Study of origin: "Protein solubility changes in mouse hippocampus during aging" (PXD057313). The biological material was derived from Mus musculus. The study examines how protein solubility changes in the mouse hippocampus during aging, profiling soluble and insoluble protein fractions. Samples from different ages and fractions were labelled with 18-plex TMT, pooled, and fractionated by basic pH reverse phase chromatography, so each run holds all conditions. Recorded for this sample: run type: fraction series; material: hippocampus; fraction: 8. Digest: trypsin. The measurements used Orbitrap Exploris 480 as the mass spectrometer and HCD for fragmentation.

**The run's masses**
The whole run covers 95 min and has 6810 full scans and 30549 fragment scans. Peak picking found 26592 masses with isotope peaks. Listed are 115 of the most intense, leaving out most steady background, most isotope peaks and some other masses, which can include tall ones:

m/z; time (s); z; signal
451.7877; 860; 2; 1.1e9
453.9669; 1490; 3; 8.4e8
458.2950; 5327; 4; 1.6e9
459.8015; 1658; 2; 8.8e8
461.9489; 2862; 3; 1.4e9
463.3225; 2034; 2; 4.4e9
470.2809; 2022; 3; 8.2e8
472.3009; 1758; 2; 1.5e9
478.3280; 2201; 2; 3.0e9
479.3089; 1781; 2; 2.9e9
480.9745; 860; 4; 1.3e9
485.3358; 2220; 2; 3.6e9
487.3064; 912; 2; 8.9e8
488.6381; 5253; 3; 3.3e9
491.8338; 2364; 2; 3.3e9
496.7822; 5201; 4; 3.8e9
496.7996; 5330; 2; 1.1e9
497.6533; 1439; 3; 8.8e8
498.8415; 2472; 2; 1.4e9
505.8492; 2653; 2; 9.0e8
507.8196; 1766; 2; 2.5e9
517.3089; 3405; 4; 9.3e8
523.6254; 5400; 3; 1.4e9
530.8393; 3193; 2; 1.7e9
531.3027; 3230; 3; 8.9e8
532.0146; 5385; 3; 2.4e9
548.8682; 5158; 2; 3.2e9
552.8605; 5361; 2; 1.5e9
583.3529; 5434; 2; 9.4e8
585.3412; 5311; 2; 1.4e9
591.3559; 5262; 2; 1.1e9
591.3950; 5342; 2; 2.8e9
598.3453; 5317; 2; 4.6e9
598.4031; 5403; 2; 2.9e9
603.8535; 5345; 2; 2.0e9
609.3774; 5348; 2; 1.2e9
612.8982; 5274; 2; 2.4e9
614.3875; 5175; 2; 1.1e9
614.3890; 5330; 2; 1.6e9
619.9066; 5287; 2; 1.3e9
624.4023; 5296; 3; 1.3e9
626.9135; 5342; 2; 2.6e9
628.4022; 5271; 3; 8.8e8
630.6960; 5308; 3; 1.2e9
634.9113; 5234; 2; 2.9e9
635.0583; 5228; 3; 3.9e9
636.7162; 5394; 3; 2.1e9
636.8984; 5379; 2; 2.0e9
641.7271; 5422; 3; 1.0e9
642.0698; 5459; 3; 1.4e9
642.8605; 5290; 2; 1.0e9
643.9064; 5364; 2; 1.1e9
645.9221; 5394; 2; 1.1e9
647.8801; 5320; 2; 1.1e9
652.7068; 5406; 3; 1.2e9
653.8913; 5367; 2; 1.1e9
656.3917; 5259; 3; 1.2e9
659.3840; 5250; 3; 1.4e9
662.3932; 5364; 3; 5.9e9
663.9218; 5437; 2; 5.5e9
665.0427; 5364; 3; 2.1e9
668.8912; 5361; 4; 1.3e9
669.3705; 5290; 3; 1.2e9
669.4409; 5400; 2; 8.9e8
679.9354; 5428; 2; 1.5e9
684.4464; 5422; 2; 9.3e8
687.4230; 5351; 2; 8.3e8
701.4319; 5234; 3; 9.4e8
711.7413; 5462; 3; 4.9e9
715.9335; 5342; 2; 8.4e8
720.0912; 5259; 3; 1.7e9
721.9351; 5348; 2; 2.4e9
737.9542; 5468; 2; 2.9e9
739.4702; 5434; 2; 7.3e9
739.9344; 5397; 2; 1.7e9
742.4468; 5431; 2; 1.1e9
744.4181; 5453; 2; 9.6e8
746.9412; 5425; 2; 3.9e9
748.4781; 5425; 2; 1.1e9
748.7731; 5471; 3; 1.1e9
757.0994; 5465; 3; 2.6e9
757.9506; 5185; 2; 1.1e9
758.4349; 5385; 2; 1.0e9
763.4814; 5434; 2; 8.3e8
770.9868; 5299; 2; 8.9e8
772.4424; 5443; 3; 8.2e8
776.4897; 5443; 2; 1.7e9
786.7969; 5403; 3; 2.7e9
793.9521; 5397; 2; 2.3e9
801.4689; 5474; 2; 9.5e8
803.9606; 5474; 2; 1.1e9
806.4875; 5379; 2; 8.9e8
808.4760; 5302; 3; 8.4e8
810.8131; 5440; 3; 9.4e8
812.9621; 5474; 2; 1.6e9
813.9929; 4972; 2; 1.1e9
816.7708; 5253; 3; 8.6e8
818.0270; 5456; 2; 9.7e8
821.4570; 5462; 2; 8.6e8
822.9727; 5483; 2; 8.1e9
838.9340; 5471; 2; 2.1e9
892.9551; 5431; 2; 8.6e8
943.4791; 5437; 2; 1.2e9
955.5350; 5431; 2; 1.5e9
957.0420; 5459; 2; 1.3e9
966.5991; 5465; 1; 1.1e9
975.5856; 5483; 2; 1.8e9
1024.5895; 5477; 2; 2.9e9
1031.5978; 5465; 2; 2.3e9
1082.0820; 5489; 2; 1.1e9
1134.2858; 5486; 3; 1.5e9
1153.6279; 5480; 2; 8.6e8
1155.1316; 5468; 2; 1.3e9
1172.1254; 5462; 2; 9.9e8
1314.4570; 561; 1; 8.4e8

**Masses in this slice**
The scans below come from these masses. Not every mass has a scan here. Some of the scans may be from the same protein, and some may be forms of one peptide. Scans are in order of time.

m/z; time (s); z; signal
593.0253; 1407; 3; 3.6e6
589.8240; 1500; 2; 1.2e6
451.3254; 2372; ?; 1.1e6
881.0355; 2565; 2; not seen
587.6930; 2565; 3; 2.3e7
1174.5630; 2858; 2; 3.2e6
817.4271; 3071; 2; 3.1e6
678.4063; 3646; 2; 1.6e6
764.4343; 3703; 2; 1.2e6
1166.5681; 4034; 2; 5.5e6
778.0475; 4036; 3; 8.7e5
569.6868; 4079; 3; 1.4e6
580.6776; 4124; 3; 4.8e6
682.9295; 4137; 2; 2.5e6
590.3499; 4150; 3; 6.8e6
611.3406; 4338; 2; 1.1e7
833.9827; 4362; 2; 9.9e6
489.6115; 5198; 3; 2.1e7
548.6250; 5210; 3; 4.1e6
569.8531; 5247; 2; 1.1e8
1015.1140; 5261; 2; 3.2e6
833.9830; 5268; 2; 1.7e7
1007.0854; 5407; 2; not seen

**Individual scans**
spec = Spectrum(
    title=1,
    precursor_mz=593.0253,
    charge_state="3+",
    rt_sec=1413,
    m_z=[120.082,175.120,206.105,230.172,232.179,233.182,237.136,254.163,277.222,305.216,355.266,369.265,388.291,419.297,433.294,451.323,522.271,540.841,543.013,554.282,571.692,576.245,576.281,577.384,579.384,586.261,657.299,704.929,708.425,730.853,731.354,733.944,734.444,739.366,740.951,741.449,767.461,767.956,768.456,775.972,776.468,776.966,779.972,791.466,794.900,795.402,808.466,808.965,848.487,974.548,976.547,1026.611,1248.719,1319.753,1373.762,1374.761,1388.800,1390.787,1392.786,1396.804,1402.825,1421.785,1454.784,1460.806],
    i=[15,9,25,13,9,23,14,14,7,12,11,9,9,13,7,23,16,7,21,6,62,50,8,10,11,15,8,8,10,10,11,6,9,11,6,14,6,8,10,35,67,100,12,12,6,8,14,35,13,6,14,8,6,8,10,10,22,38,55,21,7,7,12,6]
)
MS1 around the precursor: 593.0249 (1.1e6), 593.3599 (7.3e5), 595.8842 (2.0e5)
Assigned peaks:
- 451.323: y1
- 579.384: y2
- 708.425: y3
- 369.265: b1^2+
- 433.294: b2^2+
- 791.466: y4-64
- 848.487: y5-64
- 976.547: y6-64
- 571.692: precursor-64^3+
- 305.216: whole tag
Possible sequences: {"(tmtpro)-K(tmtpro)QGM(ox)EQK(tmtpro)": "90%"}
Protein: Protein bassoon (Bsn, O88737)

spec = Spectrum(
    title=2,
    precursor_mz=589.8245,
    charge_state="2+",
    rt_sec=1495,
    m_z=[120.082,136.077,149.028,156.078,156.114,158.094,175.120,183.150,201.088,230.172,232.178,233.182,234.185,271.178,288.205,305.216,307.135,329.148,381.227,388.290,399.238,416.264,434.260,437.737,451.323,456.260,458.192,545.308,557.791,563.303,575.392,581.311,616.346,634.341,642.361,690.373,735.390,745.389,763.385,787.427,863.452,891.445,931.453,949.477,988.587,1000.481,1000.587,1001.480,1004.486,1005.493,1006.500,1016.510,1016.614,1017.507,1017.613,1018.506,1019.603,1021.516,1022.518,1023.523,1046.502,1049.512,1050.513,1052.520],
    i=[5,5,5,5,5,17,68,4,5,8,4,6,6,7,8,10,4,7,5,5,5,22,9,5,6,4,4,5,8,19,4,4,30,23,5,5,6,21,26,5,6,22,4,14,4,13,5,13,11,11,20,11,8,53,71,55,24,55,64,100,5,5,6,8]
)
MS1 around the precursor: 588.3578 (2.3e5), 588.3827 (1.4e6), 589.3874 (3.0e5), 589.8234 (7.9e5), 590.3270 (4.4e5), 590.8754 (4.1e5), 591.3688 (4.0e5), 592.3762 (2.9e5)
Assigned peaks:
- 175.120: y1
- 288.205: y2
- 416.264: y3
- 545.308: y4
- 616.346: y5
- 745.389: y6
- 434.260: b1
- 563.303: b2
- 634.341: b3
- 763.385: b4
- 891.445: b5
- 158.094: y1-17
- 271.178: y2-17
- 399.238: y3-17
- 735.390: a4
- 863.452: a5
- 581.311: precursor-17^2+
- 329.148: int. AEQ
- 458.192: int. EAEQ
- 305.216: whole tag
Possible sequences: {"(tmtpro)-EEAEQIR": "99%"}
Protein: 2-oxoglutarate and iron-dependent oxygenase domain-containing protein 3 (Ogfod3, Q9D136) (or a close relative)

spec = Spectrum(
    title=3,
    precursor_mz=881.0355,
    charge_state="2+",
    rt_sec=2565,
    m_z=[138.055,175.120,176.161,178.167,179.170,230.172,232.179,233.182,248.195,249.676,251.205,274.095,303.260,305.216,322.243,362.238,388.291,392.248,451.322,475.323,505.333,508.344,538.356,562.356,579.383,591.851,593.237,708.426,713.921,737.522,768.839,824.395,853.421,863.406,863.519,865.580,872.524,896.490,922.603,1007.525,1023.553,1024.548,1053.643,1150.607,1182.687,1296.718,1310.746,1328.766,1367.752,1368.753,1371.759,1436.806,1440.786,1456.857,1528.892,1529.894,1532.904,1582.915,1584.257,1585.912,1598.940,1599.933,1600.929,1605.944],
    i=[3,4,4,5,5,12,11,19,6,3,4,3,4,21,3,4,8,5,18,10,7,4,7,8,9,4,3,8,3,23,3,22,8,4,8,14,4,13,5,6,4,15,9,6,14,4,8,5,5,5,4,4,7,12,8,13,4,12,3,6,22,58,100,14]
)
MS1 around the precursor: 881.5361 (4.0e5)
Relative to scan 1, this peptide measures about 16.00 Da lighter. Shared peaks include scan 1's y1, y2 and y3.
Assigned peaks:
- 451.322: y1
- 579.383: y2
- 708.426: y3
- 896.490: y5
- 1024.548: y6
- 737.522: b1
- 865.580: b2
- 922.603: b3
- 1053.643: b4
- 1182.687: b5
- 591.851: b5^2+
- 1310.746: b6
- 562.356: y2-17
- 1007.525: y6-17
- 872.524: precursor-17^2+
- 305.216: whole tag
Possible sequences: {"(tmtpro)-K(tmtpro)QGMEQK(tmtpro)": "99%"}
Protein: Protein bassoon (Bsn, O88737)

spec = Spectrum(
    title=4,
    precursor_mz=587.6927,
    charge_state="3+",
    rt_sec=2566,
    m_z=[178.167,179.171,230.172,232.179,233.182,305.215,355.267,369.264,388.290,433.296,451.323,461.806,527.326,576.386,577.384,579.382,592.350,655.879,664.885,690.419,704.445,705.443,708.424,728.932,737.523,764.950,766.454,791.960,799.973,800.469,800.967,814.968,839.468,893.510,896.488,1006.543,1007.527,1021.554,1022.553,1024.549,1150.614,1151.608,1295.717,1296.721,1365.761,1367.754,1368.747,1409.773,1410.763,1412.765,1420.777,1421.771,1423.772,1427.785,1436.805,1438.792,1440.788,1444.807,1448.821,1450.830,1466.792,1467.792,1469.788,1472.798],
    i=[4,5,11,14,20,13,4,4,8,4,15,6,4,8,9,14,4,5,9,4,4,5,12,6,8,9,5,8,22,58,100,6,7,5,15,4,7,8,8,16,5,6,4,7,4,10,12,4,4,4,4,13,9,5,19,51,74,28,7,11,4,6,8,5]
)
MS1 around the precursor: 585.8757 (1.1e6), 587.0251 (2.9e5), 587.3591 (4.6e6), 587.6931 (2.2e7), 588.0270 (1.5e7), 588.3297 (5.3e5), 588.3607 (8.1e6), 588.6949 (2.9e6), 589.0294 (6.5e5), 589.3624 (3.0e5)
The same neutral mass as scan 3, at another charge and at about the same time. Shared peaks include that scan's b1, y1, y2, y3, y5 and y6.
Assigned peaks:
- 451.323: y1
- 579.382: y2
- 708.424: y3
- 839.468: y4
- 896.488: y5
- 1024.549: y6
- 737.523: b1
- 369.264: b1^2+
- 433.296: b2^2+
- 461.806: b3^2+
- 527.326: b4^2+
- 655.879: b6^2+
- 690.419: y3-18
- 1006.543: y6-18
- 1007.527: y6-17
- 305.215: whole tag
Possible sequences: {"(tmtpro)-K(tmtpro)QGMEQK(tmtpro)": "99%"}
Protein: Protein bassoon (Bsn, O88737)

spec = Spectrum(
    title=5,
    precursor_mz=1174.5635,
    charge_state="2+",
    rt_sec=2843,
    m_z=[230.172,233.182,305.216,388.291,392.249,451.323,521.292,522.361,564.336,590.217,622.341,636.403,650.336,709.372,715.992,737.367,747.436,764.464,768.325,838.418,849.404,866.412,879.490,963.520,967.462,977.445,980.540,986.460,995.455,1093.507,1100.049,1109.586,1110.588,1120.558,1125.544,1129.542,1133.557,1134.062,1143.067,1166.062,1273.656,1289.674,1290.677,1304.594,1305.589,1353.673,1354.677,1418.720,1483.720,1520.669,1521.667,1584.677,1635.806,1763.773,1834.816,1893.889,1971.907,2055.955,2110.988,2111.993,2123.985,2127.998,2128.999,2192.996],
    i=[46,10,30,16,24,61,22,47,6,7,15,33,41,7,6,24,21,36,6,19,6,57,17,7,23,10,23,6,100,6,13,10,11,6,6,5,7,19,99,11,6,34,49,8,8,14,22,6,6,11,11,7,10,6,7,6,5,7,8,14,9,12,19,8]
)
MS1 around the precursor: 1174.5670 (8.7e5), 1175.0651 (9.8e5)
Assigned peaks:
- 451.323: y1
- 522.361: y2
- 636.403: y3
- 764.464: y4
- 879.490: y5
- 980.540: y6
- 1109.586: y7
- 1353.673: y9
- 392.249: b1
- 521.292: b2
- 650.336: b3
- 737.367: b4
- 866.412: b5
- 995.455: b6
- 1584.677: b11
- 747.436: y4-17
- 963.520: y6-17
- 1289.674: y9-64
- 1418.720: y10-64
- 977.445: b6-18
- 1304.594: b9-64
- 1520.669: b11-64
- 622.341: a3
- 709.372: a4
- 838.418: a5
- 967.462: a6
- 590.217: int. PM(ox)ETD
- 305.216: whole tag
- 1110.588: y7 isotope
- 1290.677: y9-64 isotope
- 1305.589: b9-64 isotope
- 1354.677: y9 isotope
- 1521.667: b11-64 isotope
Possible sequences: {"(tmtpro)-SEESEEPM(ox)ETDQNAK(tmtpro)": "99%"}
Protein: Heat shock 70 kDa protein 4 (Hspa4, Q61316)

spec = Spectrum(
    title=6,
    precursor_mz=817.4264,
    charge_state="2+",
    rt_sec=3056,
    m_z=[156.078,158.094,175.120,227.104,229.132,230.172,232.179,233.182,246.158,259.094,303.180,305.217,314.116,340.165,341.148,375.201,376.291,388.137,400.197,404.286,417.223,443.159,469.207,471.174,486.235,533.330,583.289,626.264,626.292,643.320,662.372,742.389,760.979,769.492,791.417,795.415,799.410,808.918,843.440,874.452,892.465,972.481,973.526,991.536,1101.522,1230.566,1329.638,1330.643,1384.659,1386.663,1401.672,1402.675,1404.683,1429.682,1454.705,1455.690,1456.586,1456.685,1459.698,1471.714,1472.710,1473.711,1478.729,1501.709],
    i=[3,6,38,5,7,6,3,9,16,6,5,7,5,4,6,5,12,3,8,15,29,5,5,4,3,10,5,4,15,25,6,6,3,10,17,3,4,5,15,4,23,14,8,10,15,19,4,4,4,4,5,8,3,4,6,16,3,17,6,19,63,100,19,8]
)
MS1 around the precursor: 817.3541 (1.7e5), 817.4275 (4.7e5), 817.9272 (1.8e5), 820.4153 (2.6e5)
Assigned peaks:
- 175.120: y1
- 246.158: y2
- 303.180: y3
- 417.223: y4
- 643.320: y6
- 742.389: y7
- 843.440: y8
- 972.481: y9
- 1101.522: y10
- 1230.566: y11
- 404.286: b1
- 533.330: b2
- 662.372: b3
- 791.417: b4
- 892.465: b5
- 991.536: b6
- 158.094: y1-17
- 229.132: y2-17
- 400.197: y4-17
- 626.292: y6-17
- 874.452: b5-18
- 973.526: b6-18
- 376.291: a1
- 808.918: precursor-17^2+
- 227.104: int. PE
- 259.094: int. EE
- 341.148: int. PEN
- 388.137: int. EEE
- 469.207: int. PENGA
- 305.217: whole tag
Possible sequences: {"(tmtpro)-VEEETVPENGAR": "99%"}
Protein: E3 ubiquitin-protein ligase HECW1 (Hecw1, Q8K4P8)

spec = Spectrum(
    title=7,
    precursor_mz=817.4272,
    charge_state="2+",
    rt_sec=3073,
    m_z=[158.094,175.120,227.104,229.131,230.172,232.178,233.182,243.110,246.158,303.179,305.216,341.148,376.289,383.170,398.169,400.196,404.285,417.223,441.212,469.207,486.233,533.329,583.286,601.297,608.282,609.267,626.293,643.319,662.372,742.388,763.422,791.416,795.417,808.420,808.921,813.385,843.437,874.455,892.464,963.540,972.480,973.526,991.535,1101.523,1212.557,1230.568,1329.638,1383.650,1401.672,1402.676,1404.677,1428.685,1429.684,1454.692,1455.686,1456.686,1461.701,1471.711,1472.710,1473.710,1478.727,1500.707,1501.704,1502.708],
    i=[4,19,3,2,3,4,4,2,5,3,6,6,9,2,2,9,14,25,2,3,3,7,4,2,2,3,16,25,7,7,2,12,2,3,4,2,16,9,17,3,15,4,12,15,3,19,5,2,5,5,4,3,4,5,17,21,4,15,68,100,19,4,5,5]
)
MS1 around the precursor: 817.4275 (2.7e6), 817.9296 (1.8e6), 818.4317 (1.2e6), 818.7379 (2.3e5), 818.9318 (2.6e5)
Same precursor as scan 6 and at about the same time. Shared peaks include that scan's y3, y4, y6, y7, y8, y9, y10 and y11.
Assigned peaks:
- 175.120: y1
- 246.158: y2
- 303.179: y3
- 417.223: y4
- 643.319: y6
- 742.388: y7
- 843.437: y8
- 972.480: y9
- 1101.523: y10
- 1230.568: y11
- 404.285: b1
- 533.329: b2
- 662.372: b3
- 791.416: b4
- 892.464: b5
- 991.535: b6
- 158.094: y1-17
- 229.131: y2-17
- 400.196: y4-17
- 626.293: y6-17
- 1212.557: y11-18
- 874.455: b5-18
- 973.526: b6-18
- 376.289: a1
- 763.422: a4
- 963.540: a6
- 808.420: precursor-18^2+
- 808.921: precursor-17^2+
- 227.104: int. PE
- 243.110: int. NGA
- 341.148: int. PEN
- 398.169: int. PENG
- 469.207: int. PENGA
- 305.216: whole tag
Possible sequences: {"(tmtpro)-VEEETVPENGAR": "99%"}
Protein: E3 ubiquitin-protein ligase HECW1 (Hecw1, Q8K4P8)

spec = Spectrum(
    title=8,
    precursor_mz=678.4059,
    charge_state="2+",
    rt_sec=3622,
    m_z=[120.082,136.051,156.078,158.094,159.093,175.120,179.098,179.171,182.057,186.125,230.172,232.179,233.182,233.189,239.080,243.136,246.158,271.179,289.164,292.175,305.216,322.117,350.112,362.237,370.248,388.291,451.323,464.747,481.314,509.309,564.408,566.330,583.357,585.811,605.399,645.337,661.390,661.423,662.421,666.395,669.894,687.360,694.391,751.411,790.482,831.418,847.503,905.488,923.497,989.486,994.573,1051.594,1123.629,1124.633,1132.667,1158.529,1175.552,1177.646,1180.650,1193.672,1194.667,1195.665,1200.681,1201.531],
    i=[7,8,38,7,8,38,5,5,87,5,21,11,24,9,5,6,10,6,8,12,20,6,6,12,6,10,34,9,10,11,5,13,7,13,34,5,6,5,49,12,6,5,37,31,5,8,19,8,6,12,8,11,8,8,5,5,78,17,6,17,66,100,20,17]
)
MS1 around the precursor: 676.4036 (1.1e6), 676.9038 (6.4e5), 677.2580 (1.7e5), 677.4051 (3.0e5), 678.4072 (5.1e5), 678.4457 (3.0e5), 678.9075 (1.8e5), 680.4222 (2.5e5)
Assigned peaks:
- 451.323: y1
- 605.399: y3
- 662.421: y4
- 790.482: y5
- 847.503: y6
- 994.573: y7
- 362.237: b1
- 509.309: b2
- 566.330: b3
- 694.391: b4
- 751.411: b5
- 905.488: b7
- 481.314: a2
- 666.395: a4
- 669.894: precursor-17^2+
- 120.082: F immonium
- 305.216: whole tag
Possible sequences: {"(tmtpro)-GFGQGPGK(tmtpro)": "99%"}
Protein: E3 ubiquitin-protein ligase HECW1 (Hecw1, Q8K4P8)

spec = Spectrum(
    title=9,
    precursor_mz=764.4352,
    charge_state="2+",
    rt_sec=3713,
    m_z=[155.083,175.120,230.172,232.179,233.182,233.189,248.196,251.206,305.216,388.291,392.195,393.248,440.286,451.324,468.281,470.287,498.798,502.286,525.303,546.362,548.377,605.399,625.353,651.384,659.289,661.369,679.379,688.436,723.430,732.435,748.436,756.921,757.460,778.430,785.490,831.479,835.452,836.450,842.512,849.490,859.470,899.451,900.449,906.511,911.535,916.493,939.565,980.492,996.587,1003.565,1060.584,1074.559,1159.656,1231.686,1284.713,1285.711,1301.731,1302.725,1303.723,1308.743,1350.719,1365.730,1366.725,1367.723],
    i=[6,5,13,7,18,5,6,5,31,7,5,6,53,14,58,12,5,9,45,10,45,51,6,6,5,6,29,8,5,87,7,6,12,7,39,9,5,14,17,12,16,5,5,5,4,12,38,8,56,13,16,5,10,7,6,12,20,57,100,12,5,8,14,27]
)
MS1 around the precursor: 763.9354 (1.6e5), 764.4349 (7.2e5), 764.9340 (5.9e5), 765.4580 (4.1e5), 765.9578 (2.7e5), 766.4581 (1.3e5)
Assigned peaks:
- 451.324: y1
- 548.377: y2
- 605.399: y3
- 849.490: y5
- 906.511: y6
- 1003.565: y7
- 502.286: y7^2+
- 1060.584: y8
- 468.281: b1
- 525.303: b2
- 679.379: b4
- 980.492: b7
- 688.436: y4-64
- 785.490: y5-64
- 842.512: y6-64
- 939.565: y7-64
- 470.287: y7-64^2+
- 996.587: y8-64
- 661.369: b4-18
- 859.470: b6-64
- 916.493: b7-64
- 440.286: a1
- 651.384: a4
- 732.435: precursor-64^2+
- 305.216: whole tag
Possible sequences: {"(tmtpro)-YGPGPM(ox)GPK(tmtpro)": "99%"}
Protein: Protein bassoon (Bsn, O88737)

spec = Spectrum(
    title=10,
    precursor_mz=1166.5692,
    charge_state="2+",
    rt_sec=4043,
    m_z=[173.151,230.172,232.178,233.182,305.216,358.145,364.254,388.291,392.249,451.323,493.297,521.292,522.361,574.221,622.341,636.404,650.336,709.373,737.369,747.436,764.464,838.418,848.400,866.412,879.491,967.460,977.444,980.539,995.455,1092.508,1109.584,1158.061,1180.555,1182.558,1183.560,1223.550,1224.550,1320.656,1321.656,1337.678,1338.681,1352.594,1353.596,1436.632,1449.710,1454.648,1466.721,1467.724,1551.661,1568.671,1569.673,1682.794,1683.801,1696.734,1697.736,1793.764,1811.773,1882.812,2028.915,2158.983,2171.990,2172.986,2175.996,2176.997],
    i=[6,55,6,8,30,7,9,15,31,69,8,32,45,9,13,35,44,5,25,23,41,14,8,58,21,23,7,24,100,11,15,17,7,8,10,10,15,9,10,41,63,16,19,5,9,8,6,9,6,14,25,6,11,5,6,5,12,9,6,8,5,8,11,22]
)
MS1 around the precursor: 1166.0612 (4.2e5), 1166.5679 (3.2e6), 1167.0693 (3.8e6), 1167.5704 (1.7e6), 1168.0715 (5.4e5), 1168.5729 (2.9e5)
Relative to scan 5, the neutral mass is about 15.99 Da lighter. The peaks in common include that scan's b6, y1, y2, y3, y4, y5, y6 and y7. Moved by the same mass: scan 5's b11 to 1568.671, y9 to 1337.678.
Assigned peaks:
- 451.323: y1
- 522.361: y2
- 636.404: y3
- 764.464: y4
- 879.491: y5
- 980.539: y6
- 1109.584: y7
- 1337.678: y9
- 1466.721: y10
- 1682.794: y12
- 392.249: b1
- 521.292: b2
- 650.336: b3
- 737.369: b4
- 866.412: b5
- 995.455: b6
- 1092.508: b7
- 1223.550: b8
- 1352.594: b9
- 1568.671: b11
- 1696.734: b12
- 747.436: y4-17
- 1320.656: y9-17
- 848.400: b5-18
- 977.444: b6-18
- 364.254: a1
- 493.297: a2
- 622.341: a3
- 709.373: a4
- 838.418: a5
- 967.460: a6
- 1158.061: precursor-17^2+
- 358.145: int. EPM
- 574.221: int. PMETD
- 305.216: whole tag
- 1224.550: b8 isotope
- 1321.656: y9-17 isotope
- 1338.681: y9 isotope
- 1353.596: b9 isotope
- 1467.724: y10 isotope
- 1569.673: b11 isotope
- 1683.801: y12 isotope
- 1697.736: b12 isotope
Possible sequences: {"(tmtpro)-SEESEEPMETDQNAK(tmtpro)": "99%"}
Protein: Heat shock 70 kDa protein 4 (Hspa4, Q61316)

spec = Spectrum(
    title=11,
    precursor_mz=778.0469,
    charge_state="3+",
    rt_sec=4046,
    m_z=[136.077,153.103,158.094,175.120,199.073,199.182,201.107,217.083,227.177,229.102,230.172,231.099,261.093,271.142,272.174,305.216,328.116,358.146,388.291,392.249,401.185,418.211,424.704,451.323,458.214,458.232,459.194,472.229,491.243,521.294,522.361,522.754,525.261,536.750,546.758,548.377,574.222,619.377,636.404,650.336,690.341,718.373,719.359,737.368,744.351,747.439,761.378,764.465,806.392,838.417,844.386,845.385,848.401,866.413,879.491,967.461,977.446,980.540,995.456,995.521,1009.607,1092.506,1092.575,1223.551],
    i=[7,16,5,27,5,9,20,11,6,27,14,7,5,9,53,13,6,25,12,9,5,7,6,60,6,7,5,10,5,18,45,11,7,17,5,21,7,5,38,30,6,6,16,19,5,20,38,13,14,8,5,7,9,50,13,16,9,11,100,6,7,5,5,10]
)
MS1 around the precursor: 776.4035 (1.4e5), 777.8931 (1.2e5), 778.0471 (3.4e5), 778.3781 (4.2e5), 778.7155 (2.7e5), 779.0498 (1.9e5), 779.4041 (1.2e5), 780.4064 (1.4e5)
The same neutral mass as scan 10, in a different charge state and at about the same time. The peaks in common include that scan's b7, b8, y1, y2, y3, y4, y5 and y6.
Assigned peaks:
- 451.323: y1
- 522.361: y2
- 636.404: y3
- 764.465: y4
- 879.491: y5
- 980.540: y6
- 392.249: b1
- 521.294: b2
- 650.336: b3
- 737.368: b4
- 866.413: b5
- 995.456: b6
- 1092.506: b7
- 1223.551: b8
- 619.377: y3-17
- 747.439: y4-17
- 719.359: b4-18
- 848.401: b5-18
- 977.446: b6-18
- 838.417: a5
- 967.461: a6
- 199.073: int. ES-18
- 201.107: int. PM-28
- 217.083: int. ES
- 229.102: int. PM
- 231.099: int. ET
- 261.093: int. ME
- 358.146: int. EPM
- 459.194: int. PMET
- 574.222: int. PMETD
- 305.216: whole tag
Possible sequences: {"(tmtpro)-SEESEEPMETDQNAK(tmtpro)": "99%"}
Protein: Heat shock 70 kDa protein 4 (Hspa4, Q61316)

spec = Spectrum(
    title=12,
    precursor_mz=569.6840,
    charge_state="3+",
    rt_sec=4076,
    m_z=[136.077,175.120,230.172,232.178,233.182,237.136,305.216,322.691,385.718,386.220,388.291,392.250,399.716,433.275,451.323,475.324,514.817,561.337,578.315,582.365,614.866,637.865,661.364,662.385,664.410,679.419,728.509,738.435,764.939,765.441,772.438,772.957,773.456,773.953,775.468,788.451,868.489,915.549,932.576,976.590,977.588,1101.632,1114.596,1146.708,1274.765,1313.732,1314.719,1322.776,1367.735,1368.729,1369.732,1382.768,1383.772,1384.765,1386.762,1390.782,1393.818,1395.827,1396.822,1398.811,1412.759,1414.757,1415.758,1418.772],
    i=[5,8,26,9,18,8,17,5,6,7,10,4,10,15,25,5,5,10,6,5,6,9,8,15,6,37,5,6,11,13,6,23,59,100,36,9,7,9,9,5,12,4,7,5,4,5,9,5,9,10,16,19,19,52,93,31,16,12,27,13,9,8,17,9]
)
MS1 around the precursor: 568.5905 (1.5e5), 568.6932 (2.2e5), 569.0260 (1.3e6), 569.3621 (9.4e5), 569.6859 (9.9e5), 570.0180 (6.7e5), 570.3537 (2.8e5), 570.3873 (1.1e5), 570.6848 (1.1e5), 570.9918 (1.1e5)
Assigned peaks:
- 451.323: y1
- 582.365: y2
- 679.419: y3
- 932.576: y5
- 1146.708: y7
- 1274.765: y8
- 433.275: b1
- 561.337: b2
- 662.385: b3
- 775.468: b4
- 514.817: b6^2+
- 915.549: y5-17
- 305.216: whole tag
Possible sequences: {"(tmtpro)-QQTLPRPMK(tmtpro)": "99%"}
Protein: Protein bassoon (Bsn, O88737)

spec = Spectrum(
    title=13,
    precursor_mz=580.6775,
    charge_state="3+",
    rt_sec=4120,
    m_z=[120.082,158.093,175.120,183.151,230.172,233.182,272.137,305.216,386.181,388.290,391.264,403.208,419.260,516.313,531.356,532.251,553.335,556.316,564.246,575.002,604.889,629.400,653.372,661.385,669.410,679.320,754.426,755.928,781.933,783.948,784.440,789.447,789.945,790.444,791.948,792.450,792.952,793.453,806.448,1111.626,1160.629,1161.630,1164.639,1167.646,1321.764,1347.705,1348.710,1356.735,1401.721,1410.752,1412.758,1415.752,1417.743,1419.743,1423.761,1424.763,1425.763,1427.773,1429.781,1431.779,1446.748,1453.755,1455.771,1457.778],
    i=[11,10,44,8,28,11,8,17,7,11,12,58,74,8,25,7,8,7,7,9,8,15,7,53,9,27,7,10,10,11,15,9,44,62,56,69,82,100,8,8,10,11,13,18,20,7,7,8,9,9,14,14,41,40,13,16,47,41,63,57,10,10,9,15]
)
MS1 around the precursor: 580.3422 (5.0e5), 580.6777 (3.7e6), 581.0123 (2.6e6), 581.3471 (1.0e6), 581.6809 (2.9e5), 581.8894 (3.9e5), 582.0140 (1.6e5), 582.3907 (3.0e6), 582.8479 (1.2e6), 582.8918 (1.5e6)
Assigned peaks:
- 175.120: y1
- 403.208: y4
- 532.251: y5
- 679.320: y6
- 1111.626: y7
- 556.316: y7^2+
- 1321.764: y9
- 661.385: y9^2+
- 419.260: b1
- 516.313: b2
- 629.400: b3
- 531.356: b4^2+
- 604.889: b5^2+
- 669.410: b6^2+
- 158.093: y1-17
- 272.137: y2-17
- 386.181: y4-17
- 391.264: a1
- 575.002: precursor-17^3+
- 120.082: F immonium
- 305.216: whole tag
Possible sequences: {"(tmtpro)-NPIK(tmtpro)FEGGNR": "99%"}
Protein: Protein disulfide-isomerase A4 (Pdia4, P08003)

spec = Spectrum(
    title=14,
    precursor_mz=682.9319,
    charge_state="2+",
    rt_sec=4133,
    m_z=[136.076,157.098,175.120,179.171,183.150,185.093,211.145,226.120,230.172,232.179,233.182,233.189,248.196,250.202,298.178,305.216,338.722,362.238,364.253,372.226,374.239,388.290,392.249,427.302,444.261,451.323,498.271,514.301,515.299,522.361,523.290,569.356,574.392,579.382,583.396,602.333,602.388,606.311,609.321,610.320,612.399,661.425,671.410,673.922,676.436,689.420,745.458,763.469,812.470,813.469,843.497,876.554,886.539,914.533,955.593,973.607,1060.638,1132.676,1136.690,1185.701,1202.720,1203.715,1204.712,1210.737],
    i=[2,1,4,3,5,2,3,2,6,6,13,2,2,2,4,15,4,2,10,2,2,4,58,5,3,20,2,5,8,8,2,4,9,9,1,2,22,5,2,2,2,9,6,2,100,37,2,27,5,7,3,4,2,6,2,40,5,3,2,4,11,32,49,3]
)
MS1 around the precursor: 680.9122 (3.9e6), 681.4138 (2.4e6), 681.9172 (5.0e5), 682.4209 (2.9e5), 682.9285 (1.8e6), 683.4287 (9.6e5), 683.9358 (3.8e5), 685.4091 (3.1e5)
Assigned peaks:
- 451.323: y1
- 522.361: y2
- 579.382: y3
- 676.436: y4
- 338.722: y4^2+
- 763.469: y5
- 876.554: y6
- 973.607: y7
- 392.249: b1
- 602.388: b3
- 689.420: b4
- 843.497: b6
- 914.533: b7
- 745.458: y5-18
- 955.593: y7-18
- 671.410: b4-18
- 364.253: a1
- 574.392: a3
- 661.425: a4
- 886.539: a7
- 673.922: precursor-18^2+
- 157.098: int. SP-28
- 183.150: int. PL-28
- 185.093: int. SP
- 211.145: int. PL
- 226.120: int. PGA
- 298.178: int. PLS
- 523.290: int. PLSPGA
- 305.216: whole tag
Possible sequences: {"(tmtpro)-SPLSPGAK(tmtpro)": "99%"}
Protein: Erythrocyte membrane protein band 4.1 like 4b (Epb41l4b, A2ALK6)

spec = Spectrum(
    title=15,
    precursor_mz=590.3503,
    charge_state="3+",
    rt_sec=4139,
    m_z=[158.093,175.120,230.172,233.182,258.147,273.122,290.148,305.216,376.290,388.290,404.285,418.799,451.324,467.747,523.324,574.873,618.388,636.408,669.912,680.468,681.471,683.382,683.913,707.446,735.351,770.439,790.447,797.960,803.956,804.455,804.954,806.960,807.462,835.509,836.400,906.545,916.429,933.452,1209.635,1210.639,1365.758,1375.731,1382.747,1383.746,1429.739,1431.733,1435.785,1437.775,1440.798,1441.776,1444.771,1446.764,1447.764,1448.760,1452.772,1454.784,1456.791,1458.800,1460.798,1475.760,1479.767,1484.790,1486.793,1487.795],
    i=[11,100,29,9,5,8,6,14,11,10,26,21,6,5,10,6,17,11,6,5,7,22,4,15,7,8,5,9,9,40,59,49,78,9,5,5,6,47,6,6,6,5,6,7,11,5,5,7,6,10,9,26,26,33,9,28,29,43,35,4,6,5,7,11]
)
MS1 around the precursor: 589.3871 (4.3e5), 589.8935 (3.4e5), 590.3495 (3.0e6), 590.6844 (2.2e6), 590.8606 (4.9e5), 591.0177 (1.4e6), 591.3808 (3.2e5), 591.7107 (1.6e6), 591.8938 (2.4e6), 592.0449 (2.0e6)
Assigned peaks:
- 175.120: y1
- 290.148: y2
- 735.351: y6
- 836.400: y7
- 933.452: y8
- 1365.758: y9
- 683.382: y9^2+
- 404.285: b1
- 418.799: b2^2+
- 574.873: b5^2+
- 618.388: b6^2+
- 683.913: b7^2+
- 797.960: b9^2+
- 158.093: y1-17
- 273.122: y2-17
- 916.429: y8-17
- 376.290: a1
- 305.216: whole tag
Possible sequences: {"(tmtpro)-VK(tmtpro)PTNSMIDR": "99%"}
Protein: Neural cell adhesion molecule L1 (L1cam, P11627)

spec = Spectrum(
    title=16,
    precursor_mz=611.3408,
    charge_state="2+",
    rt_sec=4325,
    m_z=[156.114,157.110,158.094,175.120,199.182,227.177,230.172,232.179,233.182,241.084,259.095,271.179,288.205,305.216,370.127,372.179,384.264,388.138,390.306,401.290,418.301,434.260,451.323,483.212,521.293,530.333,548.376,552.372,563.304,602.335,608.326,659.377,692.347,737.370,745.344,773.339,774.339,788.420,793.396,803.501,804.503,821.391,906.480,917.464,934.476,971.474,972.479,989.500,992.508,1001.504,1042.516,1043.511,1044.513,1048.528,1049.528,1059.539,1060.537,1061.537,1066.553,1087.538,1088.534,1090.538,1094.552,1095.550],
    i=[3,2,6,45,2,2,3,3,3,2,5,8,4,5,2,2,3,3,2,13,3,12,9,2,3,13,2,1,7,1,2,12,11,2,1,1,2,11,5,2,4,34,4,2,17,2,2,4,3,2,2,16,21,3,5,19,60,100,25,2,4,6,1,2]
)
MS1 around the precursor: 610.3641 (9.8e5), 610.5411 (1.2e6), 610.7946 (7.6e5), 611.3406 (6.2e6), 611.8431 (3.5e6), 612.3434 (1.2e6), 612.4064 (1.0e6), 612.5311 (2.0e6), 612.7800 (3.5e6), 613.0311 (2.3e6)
Assigned peaks:
- 175.120: y1
- 288.205: y2
- 401.290: y3
- 530.333: y4
- 659.377: y5
- 788.420: y6
- 434.260: b1
- 563.304: b2
- 692.347: b3
- 821.391: b4
- 934.476: b5
- 157.110: y1-18
- 158.094: y1-17
- 271.179: y2-17
- 384.264: y3-17
- 793.396: a4
- 906.480: a5
- 602.335: precursor-18^2+
- 370.127: int. EEE-18
- 372.179: int. EEL
- 388.138: int. EEE
- 305.216: whole tag
Possible sequences: {"(tmtpro)-EEEELLR": "99%"}
Protein: Protein bassoon (Bsn, O88737) (or a close relative)

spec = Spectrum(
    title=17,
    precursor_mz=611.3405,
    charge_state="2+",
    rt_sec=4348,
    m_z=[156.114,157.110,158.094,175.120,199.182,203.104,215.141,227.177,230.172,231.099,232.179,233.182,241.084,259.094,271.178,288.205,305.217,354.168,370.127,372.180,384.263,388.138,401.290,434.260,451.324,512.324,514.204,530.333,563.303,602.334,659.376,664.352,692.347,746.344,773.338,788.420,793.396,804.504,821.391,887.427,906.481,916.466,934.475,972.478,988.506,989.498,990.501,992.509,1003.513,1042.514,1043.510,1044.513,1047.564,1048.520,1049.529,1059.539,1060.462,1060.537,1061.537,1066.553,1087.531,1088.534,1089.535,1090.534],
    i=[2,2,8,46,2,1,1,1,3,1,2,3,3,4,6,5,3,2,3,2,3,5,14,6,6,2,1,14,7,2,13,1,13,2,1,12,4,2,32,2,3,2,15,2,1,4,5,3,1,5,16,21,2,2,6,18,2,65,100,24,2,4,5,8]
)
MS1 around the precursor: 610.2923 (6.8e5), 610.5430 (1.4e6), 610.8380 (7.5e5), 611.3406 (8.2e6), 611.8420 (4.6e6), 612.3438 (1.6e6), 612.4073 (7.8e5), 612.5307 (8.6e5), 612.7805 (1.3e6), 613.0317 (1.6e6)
The same precursor as scan 16 and at about the same time. Recurring here: scan 16's b4, b5, y1, y2, y3, y4, y5 and y6.
Assigned peaks:
- 175.120: y1
- 288.205: y2
- 401.290: y3
- 530.333: y4
- 659.376: y5
- 788.420: y6
- 434.260: b1
- 563.303: b2
- 692.347: b3
- 821.391: b4
- 934.475: b5
- 1047.564: b6
- 157.110: y1-18
- 158.094: y1-17
- 271.178: y2-17
- 384.263: y3-17
- 512.324: y4-18
- 916.466: b5-18
- 664.352: a3
- 793.396: a4
- 906.481: a5
- 602.334: precursor-18^2+
- 354.168: int. EEL-18
- 370.127: int. EEE-18
- 372.180: int. EEL
- 388.138: int. EEE
- 305.217: whole tag
Possible sequences: {"(tmtpro)-EEEELLR": "99%"}
Protein: Protein bassoon (Bsn, O88737) (or a close relative)

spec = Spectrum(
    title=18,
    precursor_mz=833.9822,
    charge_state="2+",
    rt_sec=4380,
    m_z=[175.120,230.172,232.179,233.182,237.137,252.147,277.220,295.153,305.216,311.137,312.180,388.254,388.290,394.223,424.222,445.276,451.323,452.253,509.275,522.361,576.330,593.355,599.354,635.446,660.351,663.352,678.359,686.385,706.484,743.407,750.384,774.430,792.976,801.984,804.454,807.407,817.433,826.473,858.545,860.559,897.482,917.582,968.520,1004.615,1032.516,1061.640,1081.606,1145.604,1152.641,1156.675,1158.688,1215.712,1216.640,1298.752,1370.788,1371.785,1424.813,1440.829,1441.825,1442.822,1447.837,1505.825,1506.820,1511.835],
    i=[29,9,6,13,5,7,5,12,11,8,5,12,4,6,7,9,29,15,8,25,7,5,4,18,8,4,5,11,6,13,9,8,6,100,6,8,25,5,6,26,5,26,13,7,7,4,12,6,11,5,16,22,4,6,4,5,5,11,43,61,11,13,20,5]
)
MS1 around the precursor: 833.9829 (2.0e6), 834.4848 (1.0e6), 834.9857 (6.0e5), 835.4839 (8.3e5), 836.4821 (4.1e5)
Assigned peaks:
- 451.323: y1
- 522.361: y2
- 635.446: y3
- 706.484: y4
- 860.559: y6
- 917.582: y7
- 1004.615: y8
- 1061.640: y9
- 1158.688: y10
- 1215.712: y11
- 452.253: b1
- 509.275: b2
- 663.352: b4
- 750.384: b5
- 807.407: b6
- 1032.516: b9
- 1145.604: b10
- 1216.640: b11
- 599.354: y11-18^2+
- 445.276: b2-64
- 686.385: b5-64
- 743.407: b6-64
- 897.482: b8-64
- 968.520: b9-64
- 1081.606: b10-64
- 1152.641: b11-64
- 801.984: precursor-64^2+
- 305.216: whole tag
Possible sequences: {"(tmtpro)-M(ox)GPGSGPGALAK(tmtpro)": "99%"}
Protein: Protein bassoon (Bsn, O88737)

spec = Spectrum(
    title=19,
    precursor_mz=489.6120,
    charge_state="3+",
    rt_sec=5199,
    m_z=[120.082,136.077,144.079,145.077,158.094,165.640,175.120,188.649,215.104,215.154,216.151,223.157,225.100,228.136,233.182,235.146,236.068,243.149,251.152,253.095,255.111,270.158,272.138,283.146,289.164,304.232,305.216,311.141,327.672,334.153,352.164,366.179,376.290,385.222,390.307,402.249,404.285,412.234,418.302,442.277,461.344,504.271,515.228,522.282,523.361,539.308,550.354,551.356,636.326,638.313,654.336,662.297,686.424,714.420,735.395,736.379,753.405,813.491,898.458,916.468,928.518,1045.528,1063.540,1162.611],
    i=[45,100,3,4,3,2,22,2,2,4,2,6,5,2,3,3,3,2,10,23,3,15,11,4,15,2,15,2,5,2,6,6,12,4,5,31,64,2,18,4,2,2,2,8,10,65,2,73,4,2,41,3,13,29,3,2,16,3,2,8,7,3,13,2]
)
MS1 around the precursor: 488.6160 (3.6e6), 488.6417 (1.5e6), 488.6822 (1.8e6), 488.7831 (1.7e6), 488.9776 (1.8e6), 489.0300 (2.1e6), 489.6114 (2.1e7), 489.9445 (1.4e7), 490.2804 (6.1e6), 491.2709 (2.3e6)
Assigned peaks:
- 175.120: y1
- 289.164: y2
- 402.249: y3
- 539.308: y4
- 270.158: y4^2+
- 654.336: y5
- 327.672: y5^2+
- 753.405: y6
- 916.468: y7
- 1063.540: y8
- 404.285: b1
- 551.356: b2
- 714.420: b3
- 813.491: b4
- 928.518: b5
- 158.094: y1-17
- 272.138: y2-17
- 385.222: y3-17
- 522.282: y4-17
- 636.326: y5-18
- 735.395: y6-18
- 736.379: y6-17
- 898.458: y7-18
- 1045.528: y8-18
- 376.290: a1
- 523.361: a2
- 686.424: a3
- 215.104: int. VD
- 223.157: int. HI-28
- 225.100: int. DH-28
- 228.136: int. IN
- 251.152: int. HI
- 253.095: int. DH
- 283.146: int. FY-28
- 311.141: int. FY
- 352.164: int. VDH
- 366.179: int. DHI
- 515.228: int. YVDH
- 120.082: F immonium
- 136.077: Y immonium
- 305.216: whole tag
Possible sequences: {"(tmtpro)-VFYVDHINR": "99%"}
Protein: E3 ubiquitin-protein ligase HECW1 (Hecw1, Q8K4P8)

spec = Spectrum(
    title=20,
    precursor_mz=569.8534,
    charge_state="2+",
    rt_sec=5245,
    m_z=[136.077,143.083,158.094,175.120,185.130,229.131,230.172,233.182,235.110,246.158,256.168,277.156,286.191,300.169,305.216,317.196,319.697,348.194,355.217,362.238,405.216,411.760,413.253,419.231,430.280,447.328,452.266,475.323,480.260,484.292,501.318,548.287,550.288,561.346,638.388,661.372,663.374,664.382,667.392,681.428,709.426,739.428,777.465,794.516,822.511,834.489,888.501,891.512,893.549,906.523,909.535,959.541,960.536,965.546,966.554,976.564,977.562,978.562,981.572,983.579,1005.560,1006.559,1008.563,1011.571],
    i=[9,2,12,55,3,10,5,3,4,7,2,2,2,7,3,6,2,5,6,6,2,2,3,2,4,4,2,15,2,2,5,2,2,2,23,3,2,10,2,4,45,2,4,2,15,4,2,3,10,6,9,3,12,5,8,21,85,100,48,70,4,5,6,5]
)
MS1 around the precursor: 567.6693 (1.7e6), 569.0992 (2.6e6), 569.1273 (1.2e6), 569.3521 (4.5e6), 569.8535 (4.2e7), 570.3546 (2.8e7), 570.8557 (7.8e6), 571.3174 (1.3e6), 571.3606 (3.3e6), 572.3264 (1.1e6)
Assigned peaks:
- 175.120: y1
- 246.158: y2
- 317.196: y3
- 430.280: y4
- 501.318: y5
- 664.382: y6
- 777.465: y7
- 362.238: b1
- 475.323: b2
- 638.388: b3
- 709.426: b4
- 822.511: b5
- 893.549: b6
- 158.094: y1-17
- 229.131: y2-17
- 300.169: y3-17
- 413.253: y4-17
- 484.292: y5-17
- 447.328: a2
- 681.428: a4
- 794.516: a5
- 256.168: int. ALA
- 348.194: int. IYA
- 419.231: int. YALA
- 136.077: Y immonium
- 305.216: whole tag
Possible sequences: {"(tmtpro)-GIYALAAR": "99%"}
Protein: Kinesin-like protein KIF2A (Kif2a, P28740)

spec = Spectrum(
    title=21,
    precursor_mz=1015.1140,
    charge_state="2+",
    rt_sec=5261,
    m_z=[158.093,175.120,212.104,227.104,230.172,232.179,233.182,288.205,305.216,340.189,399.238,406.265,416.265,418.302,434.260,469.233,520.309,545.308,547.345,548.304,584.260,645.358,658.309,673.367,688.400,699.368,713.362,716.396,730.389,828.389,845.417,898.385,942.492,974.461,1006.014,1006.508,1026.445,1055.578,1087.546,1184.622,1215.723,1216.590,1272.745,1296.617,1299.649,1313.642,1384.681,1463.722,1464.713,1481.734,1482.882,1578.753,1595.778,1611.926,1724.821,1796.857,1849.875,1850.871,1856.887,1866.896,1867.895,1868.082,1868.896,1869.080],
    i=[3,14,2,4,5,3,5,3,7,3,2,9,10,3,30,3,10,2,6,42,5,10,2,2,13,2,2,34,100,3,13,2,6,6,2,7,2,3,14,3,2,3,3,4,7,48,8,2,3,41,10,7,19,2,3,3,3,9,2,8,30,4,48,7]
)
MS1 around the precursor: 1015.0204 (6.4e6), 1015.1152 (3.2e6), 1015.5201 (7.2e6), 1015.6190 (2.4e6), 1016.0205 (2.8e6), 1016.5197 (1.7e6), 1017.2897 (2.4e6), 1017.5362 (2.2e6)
Assigned peaks:
- 1215.723: y10
- 1272.745: y11
- 1482.882: y13
- 1611.926: y14
- 418.302: b1
- 547.345: b2
- 305.216: whole tag
Possible sequences: {"(tmtpro)-LEPLGPGGVSGRPGK(tmtpro)": "70%"}
Protein: Protein bassoon (Bsn, O88737), if the peptide is right

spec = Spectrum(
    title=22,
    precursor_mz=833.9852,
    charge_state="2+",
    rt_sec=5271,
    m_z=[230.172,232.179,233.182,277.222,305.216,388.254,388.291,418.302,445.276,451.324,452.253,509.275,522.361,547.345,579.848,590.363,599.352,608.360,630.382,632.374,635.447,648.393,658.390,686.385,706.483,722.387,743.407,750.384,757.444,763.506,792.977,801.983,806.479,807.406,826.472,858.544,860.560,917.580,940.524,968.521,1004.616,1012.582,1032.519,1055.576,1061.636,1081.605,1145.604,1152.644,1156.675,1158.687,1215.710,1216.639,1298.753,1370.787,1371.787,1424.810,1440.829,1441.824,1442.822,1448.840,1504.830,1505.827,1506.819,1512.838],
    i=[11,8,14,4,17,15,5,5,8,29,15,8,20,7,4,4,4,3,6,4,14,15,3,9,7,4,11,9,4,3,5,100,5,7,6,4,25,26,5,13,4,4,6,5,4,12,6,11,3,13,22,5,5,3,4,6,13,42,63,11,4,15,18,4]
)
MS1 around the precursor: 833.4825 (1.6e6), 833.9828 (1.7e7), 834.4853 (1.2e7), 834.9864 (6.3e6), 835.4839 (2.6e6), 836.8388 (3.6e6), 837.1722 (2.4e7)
Same precursor as scan 18, but 15 min later. Recurring here: scan 18's y3, y4, y6, y7, y8, y9, y10 and y11.
Assigned peaks:
- 451.324: y1
- 522.361: y2
- 635.447: y3
- 706.483: y4
- 763.506: y5
- 860.560: y6
- 917.580: y7
- 1004.616: y8
- 1061.636: y9
- 1158.687: y10
- 579.848: y10^2+
- 1215.710: y11
- 608.360: y11^2+
- 452.253: b1
- 509.275: b2
- 750.384: b5
- 807.406: b6
- 1032.519: b9
- 1145.604: b10
- 1216.639: b11
- 599.352: y11-18^2+
- 445.276: b2-64
- 686.385: b5-64
- 743.407: b6-64
- 968.521: b9-64
- 1081.605: b10-64
- 1152.644: b11-64
- 722.387: a5
- 801.983: precursor-64^2+
- 305.216: whole tag
Possible sequences: {"(tmtpro)-M(ox)GPGSGPGALAK(tmtpro)": "99%"}
Protein: Protein bassoon (Bsn, O88737)

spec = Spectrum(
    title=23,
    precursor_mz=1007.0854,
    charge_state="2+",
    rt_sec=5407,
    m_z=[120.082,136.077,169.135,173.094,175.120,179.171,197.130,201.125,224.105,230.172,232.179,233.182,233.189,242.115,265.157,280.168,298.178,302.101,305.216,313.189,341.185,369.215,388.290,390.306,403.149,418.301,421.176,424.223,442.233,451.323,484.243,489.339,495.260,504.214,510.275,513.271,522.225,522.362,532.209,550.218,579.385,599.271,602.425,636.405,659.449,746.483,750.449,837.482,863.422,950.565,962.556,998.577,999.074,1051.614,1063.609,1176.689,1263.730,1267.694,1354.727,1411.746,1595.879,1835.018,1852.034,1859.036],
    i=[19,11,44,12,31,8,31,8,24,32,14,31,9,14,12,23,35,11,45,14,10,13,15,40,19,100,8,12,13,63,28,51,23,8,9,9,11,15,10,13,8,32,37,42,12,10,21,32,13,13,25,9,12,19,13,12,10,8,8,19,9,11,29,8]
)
Assigned peaks:
- 451.323: y1
- 579.385: y2
- 636.405: y3
- 750.449: y4
- 837.482: y5
- 950.565: y6
- 1051.614: y7
- 1267.694: y9
- 1354.727: y10
- 1411.746: y11
- 1595.879: y13
- 418.301: b1
- 489.339: b2
- 602.425: b3
- 659.449: b4
- 746.483: b5
- 962.556: b7
- 1063.609: b8
- 1176.689: b9
- 1263.730: b10
- 390.306: a1
- 998.577: precursor-17^2+
- 201.125: int. LS
- 305.216: whole tag
- 999.074: precursor-17^2+ isotope
Possible sequences: {"(tmtpro)-LALGSTDTLSNGQK(tmtpro)": "99%"}
Protein: PH and SEC7 domain-containing protein 1 (Psd, Q5DTT2)

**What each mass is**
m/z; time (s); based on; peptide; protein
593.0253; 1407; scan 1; (tmtpro)-K(tmtpro)QGM(ox)EQK(tmtpro); Bsn
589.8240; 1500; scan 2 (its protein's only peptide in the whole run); (tmtpro)-EEAEQIR; Ogfod3 (or a close relative) (rests on one peptide)
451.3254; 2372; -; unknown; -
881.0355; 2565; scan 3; (tmtpro)-K(tmtpro)QGMEQK(tmtpro); Bsn
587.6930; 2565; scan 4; (tmtpro)-K(tmtpro)QGMEQK(tmtpro); Bsn
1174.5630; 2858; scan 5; (tmtpro)-SEESEEPM(ox)ETDQNAK(tmtpro); Hspa4
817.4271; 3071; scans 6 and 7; (tmtpro)-VEEETVPENGAR; Hecw1
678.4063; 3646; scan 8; (tmtpro)-GFGQGPGK(tmtpro); Hecw1
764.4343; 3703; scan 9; (tmtpro)-YGPGPM(ox)GPK(tmtpro); Bsn
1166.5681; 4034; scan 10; (tmtpro)-SEESEEPMETDQNAK(tmtpro); Hspa4
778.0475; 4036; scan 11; (tmtpro)-SEESEEPMETDQNAK(tmtpro); Hspa4
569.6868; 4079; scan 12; (tmtpro)-QQTLPRPMK(tmtpro); Bsn
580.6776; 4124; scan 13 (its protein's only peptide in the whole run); (tmtpro)-NPIK(tmtpro)FEGGNR; Pdia4 (rests on one peptide)
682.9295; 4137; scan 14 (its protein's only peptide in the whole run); (tmtpro)-SPLSPGAK(tmtpro); Epb41l4b (rests on one peptide)
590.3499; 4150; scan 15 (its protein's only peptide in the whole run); (tmtpro)-VK(tmtpro)PTNSMIDR; L1cam (rests on one peptide)
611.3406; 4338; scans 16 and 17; (tmtpro)-EEEELLR; Bsn (or a close relative)
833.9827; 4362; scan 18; (tmtpro)-M(ox)GPGSGPGALAK(tmtpro); Bsn
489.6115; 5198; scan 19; (tmtpro)-VFYVDHINR; Hecw1
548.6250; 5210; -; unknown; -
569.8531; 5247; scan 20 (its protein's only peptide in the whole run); (tmtpro)-GIYALAAR; Kif2a (rests on one peptide)
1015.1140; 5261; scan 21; (tmtpro)-LEPLGPGGVSGRPGK(tmtpro) (uncertain); Bsn, if the peptide is right
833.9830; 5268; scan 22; (tmtpro)-M(ox)GPGSGPGALAK(tmtpro); Bsn
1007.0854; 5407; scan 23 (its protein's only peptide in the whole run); (tmtpro)-LALGSTDTLSNGQK(tmtpro); Psd (rests on one peptide)

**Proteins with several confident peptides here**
- Scans 1, 3, 4, 9, 12, 16, 17, 18 and 22: 5 peptides of Protein bassoon (Bsn, O88737). These scans cover residues 418-429, 1058-1064, 2845-2853, 3343-3351 and 3371-3377 of its 3942 residues. 1 of the peptides could also come from a close relative. Scan 21 may belong here too.
- Scans 6, 7, 8 and 19: 3 peptides of E3 ubiquitin-protein ligase HECW1 (Hecw1, Q8K4P8). These scans cover residues 485-496, 842-850 and 1240-1247 of its 1604 residues.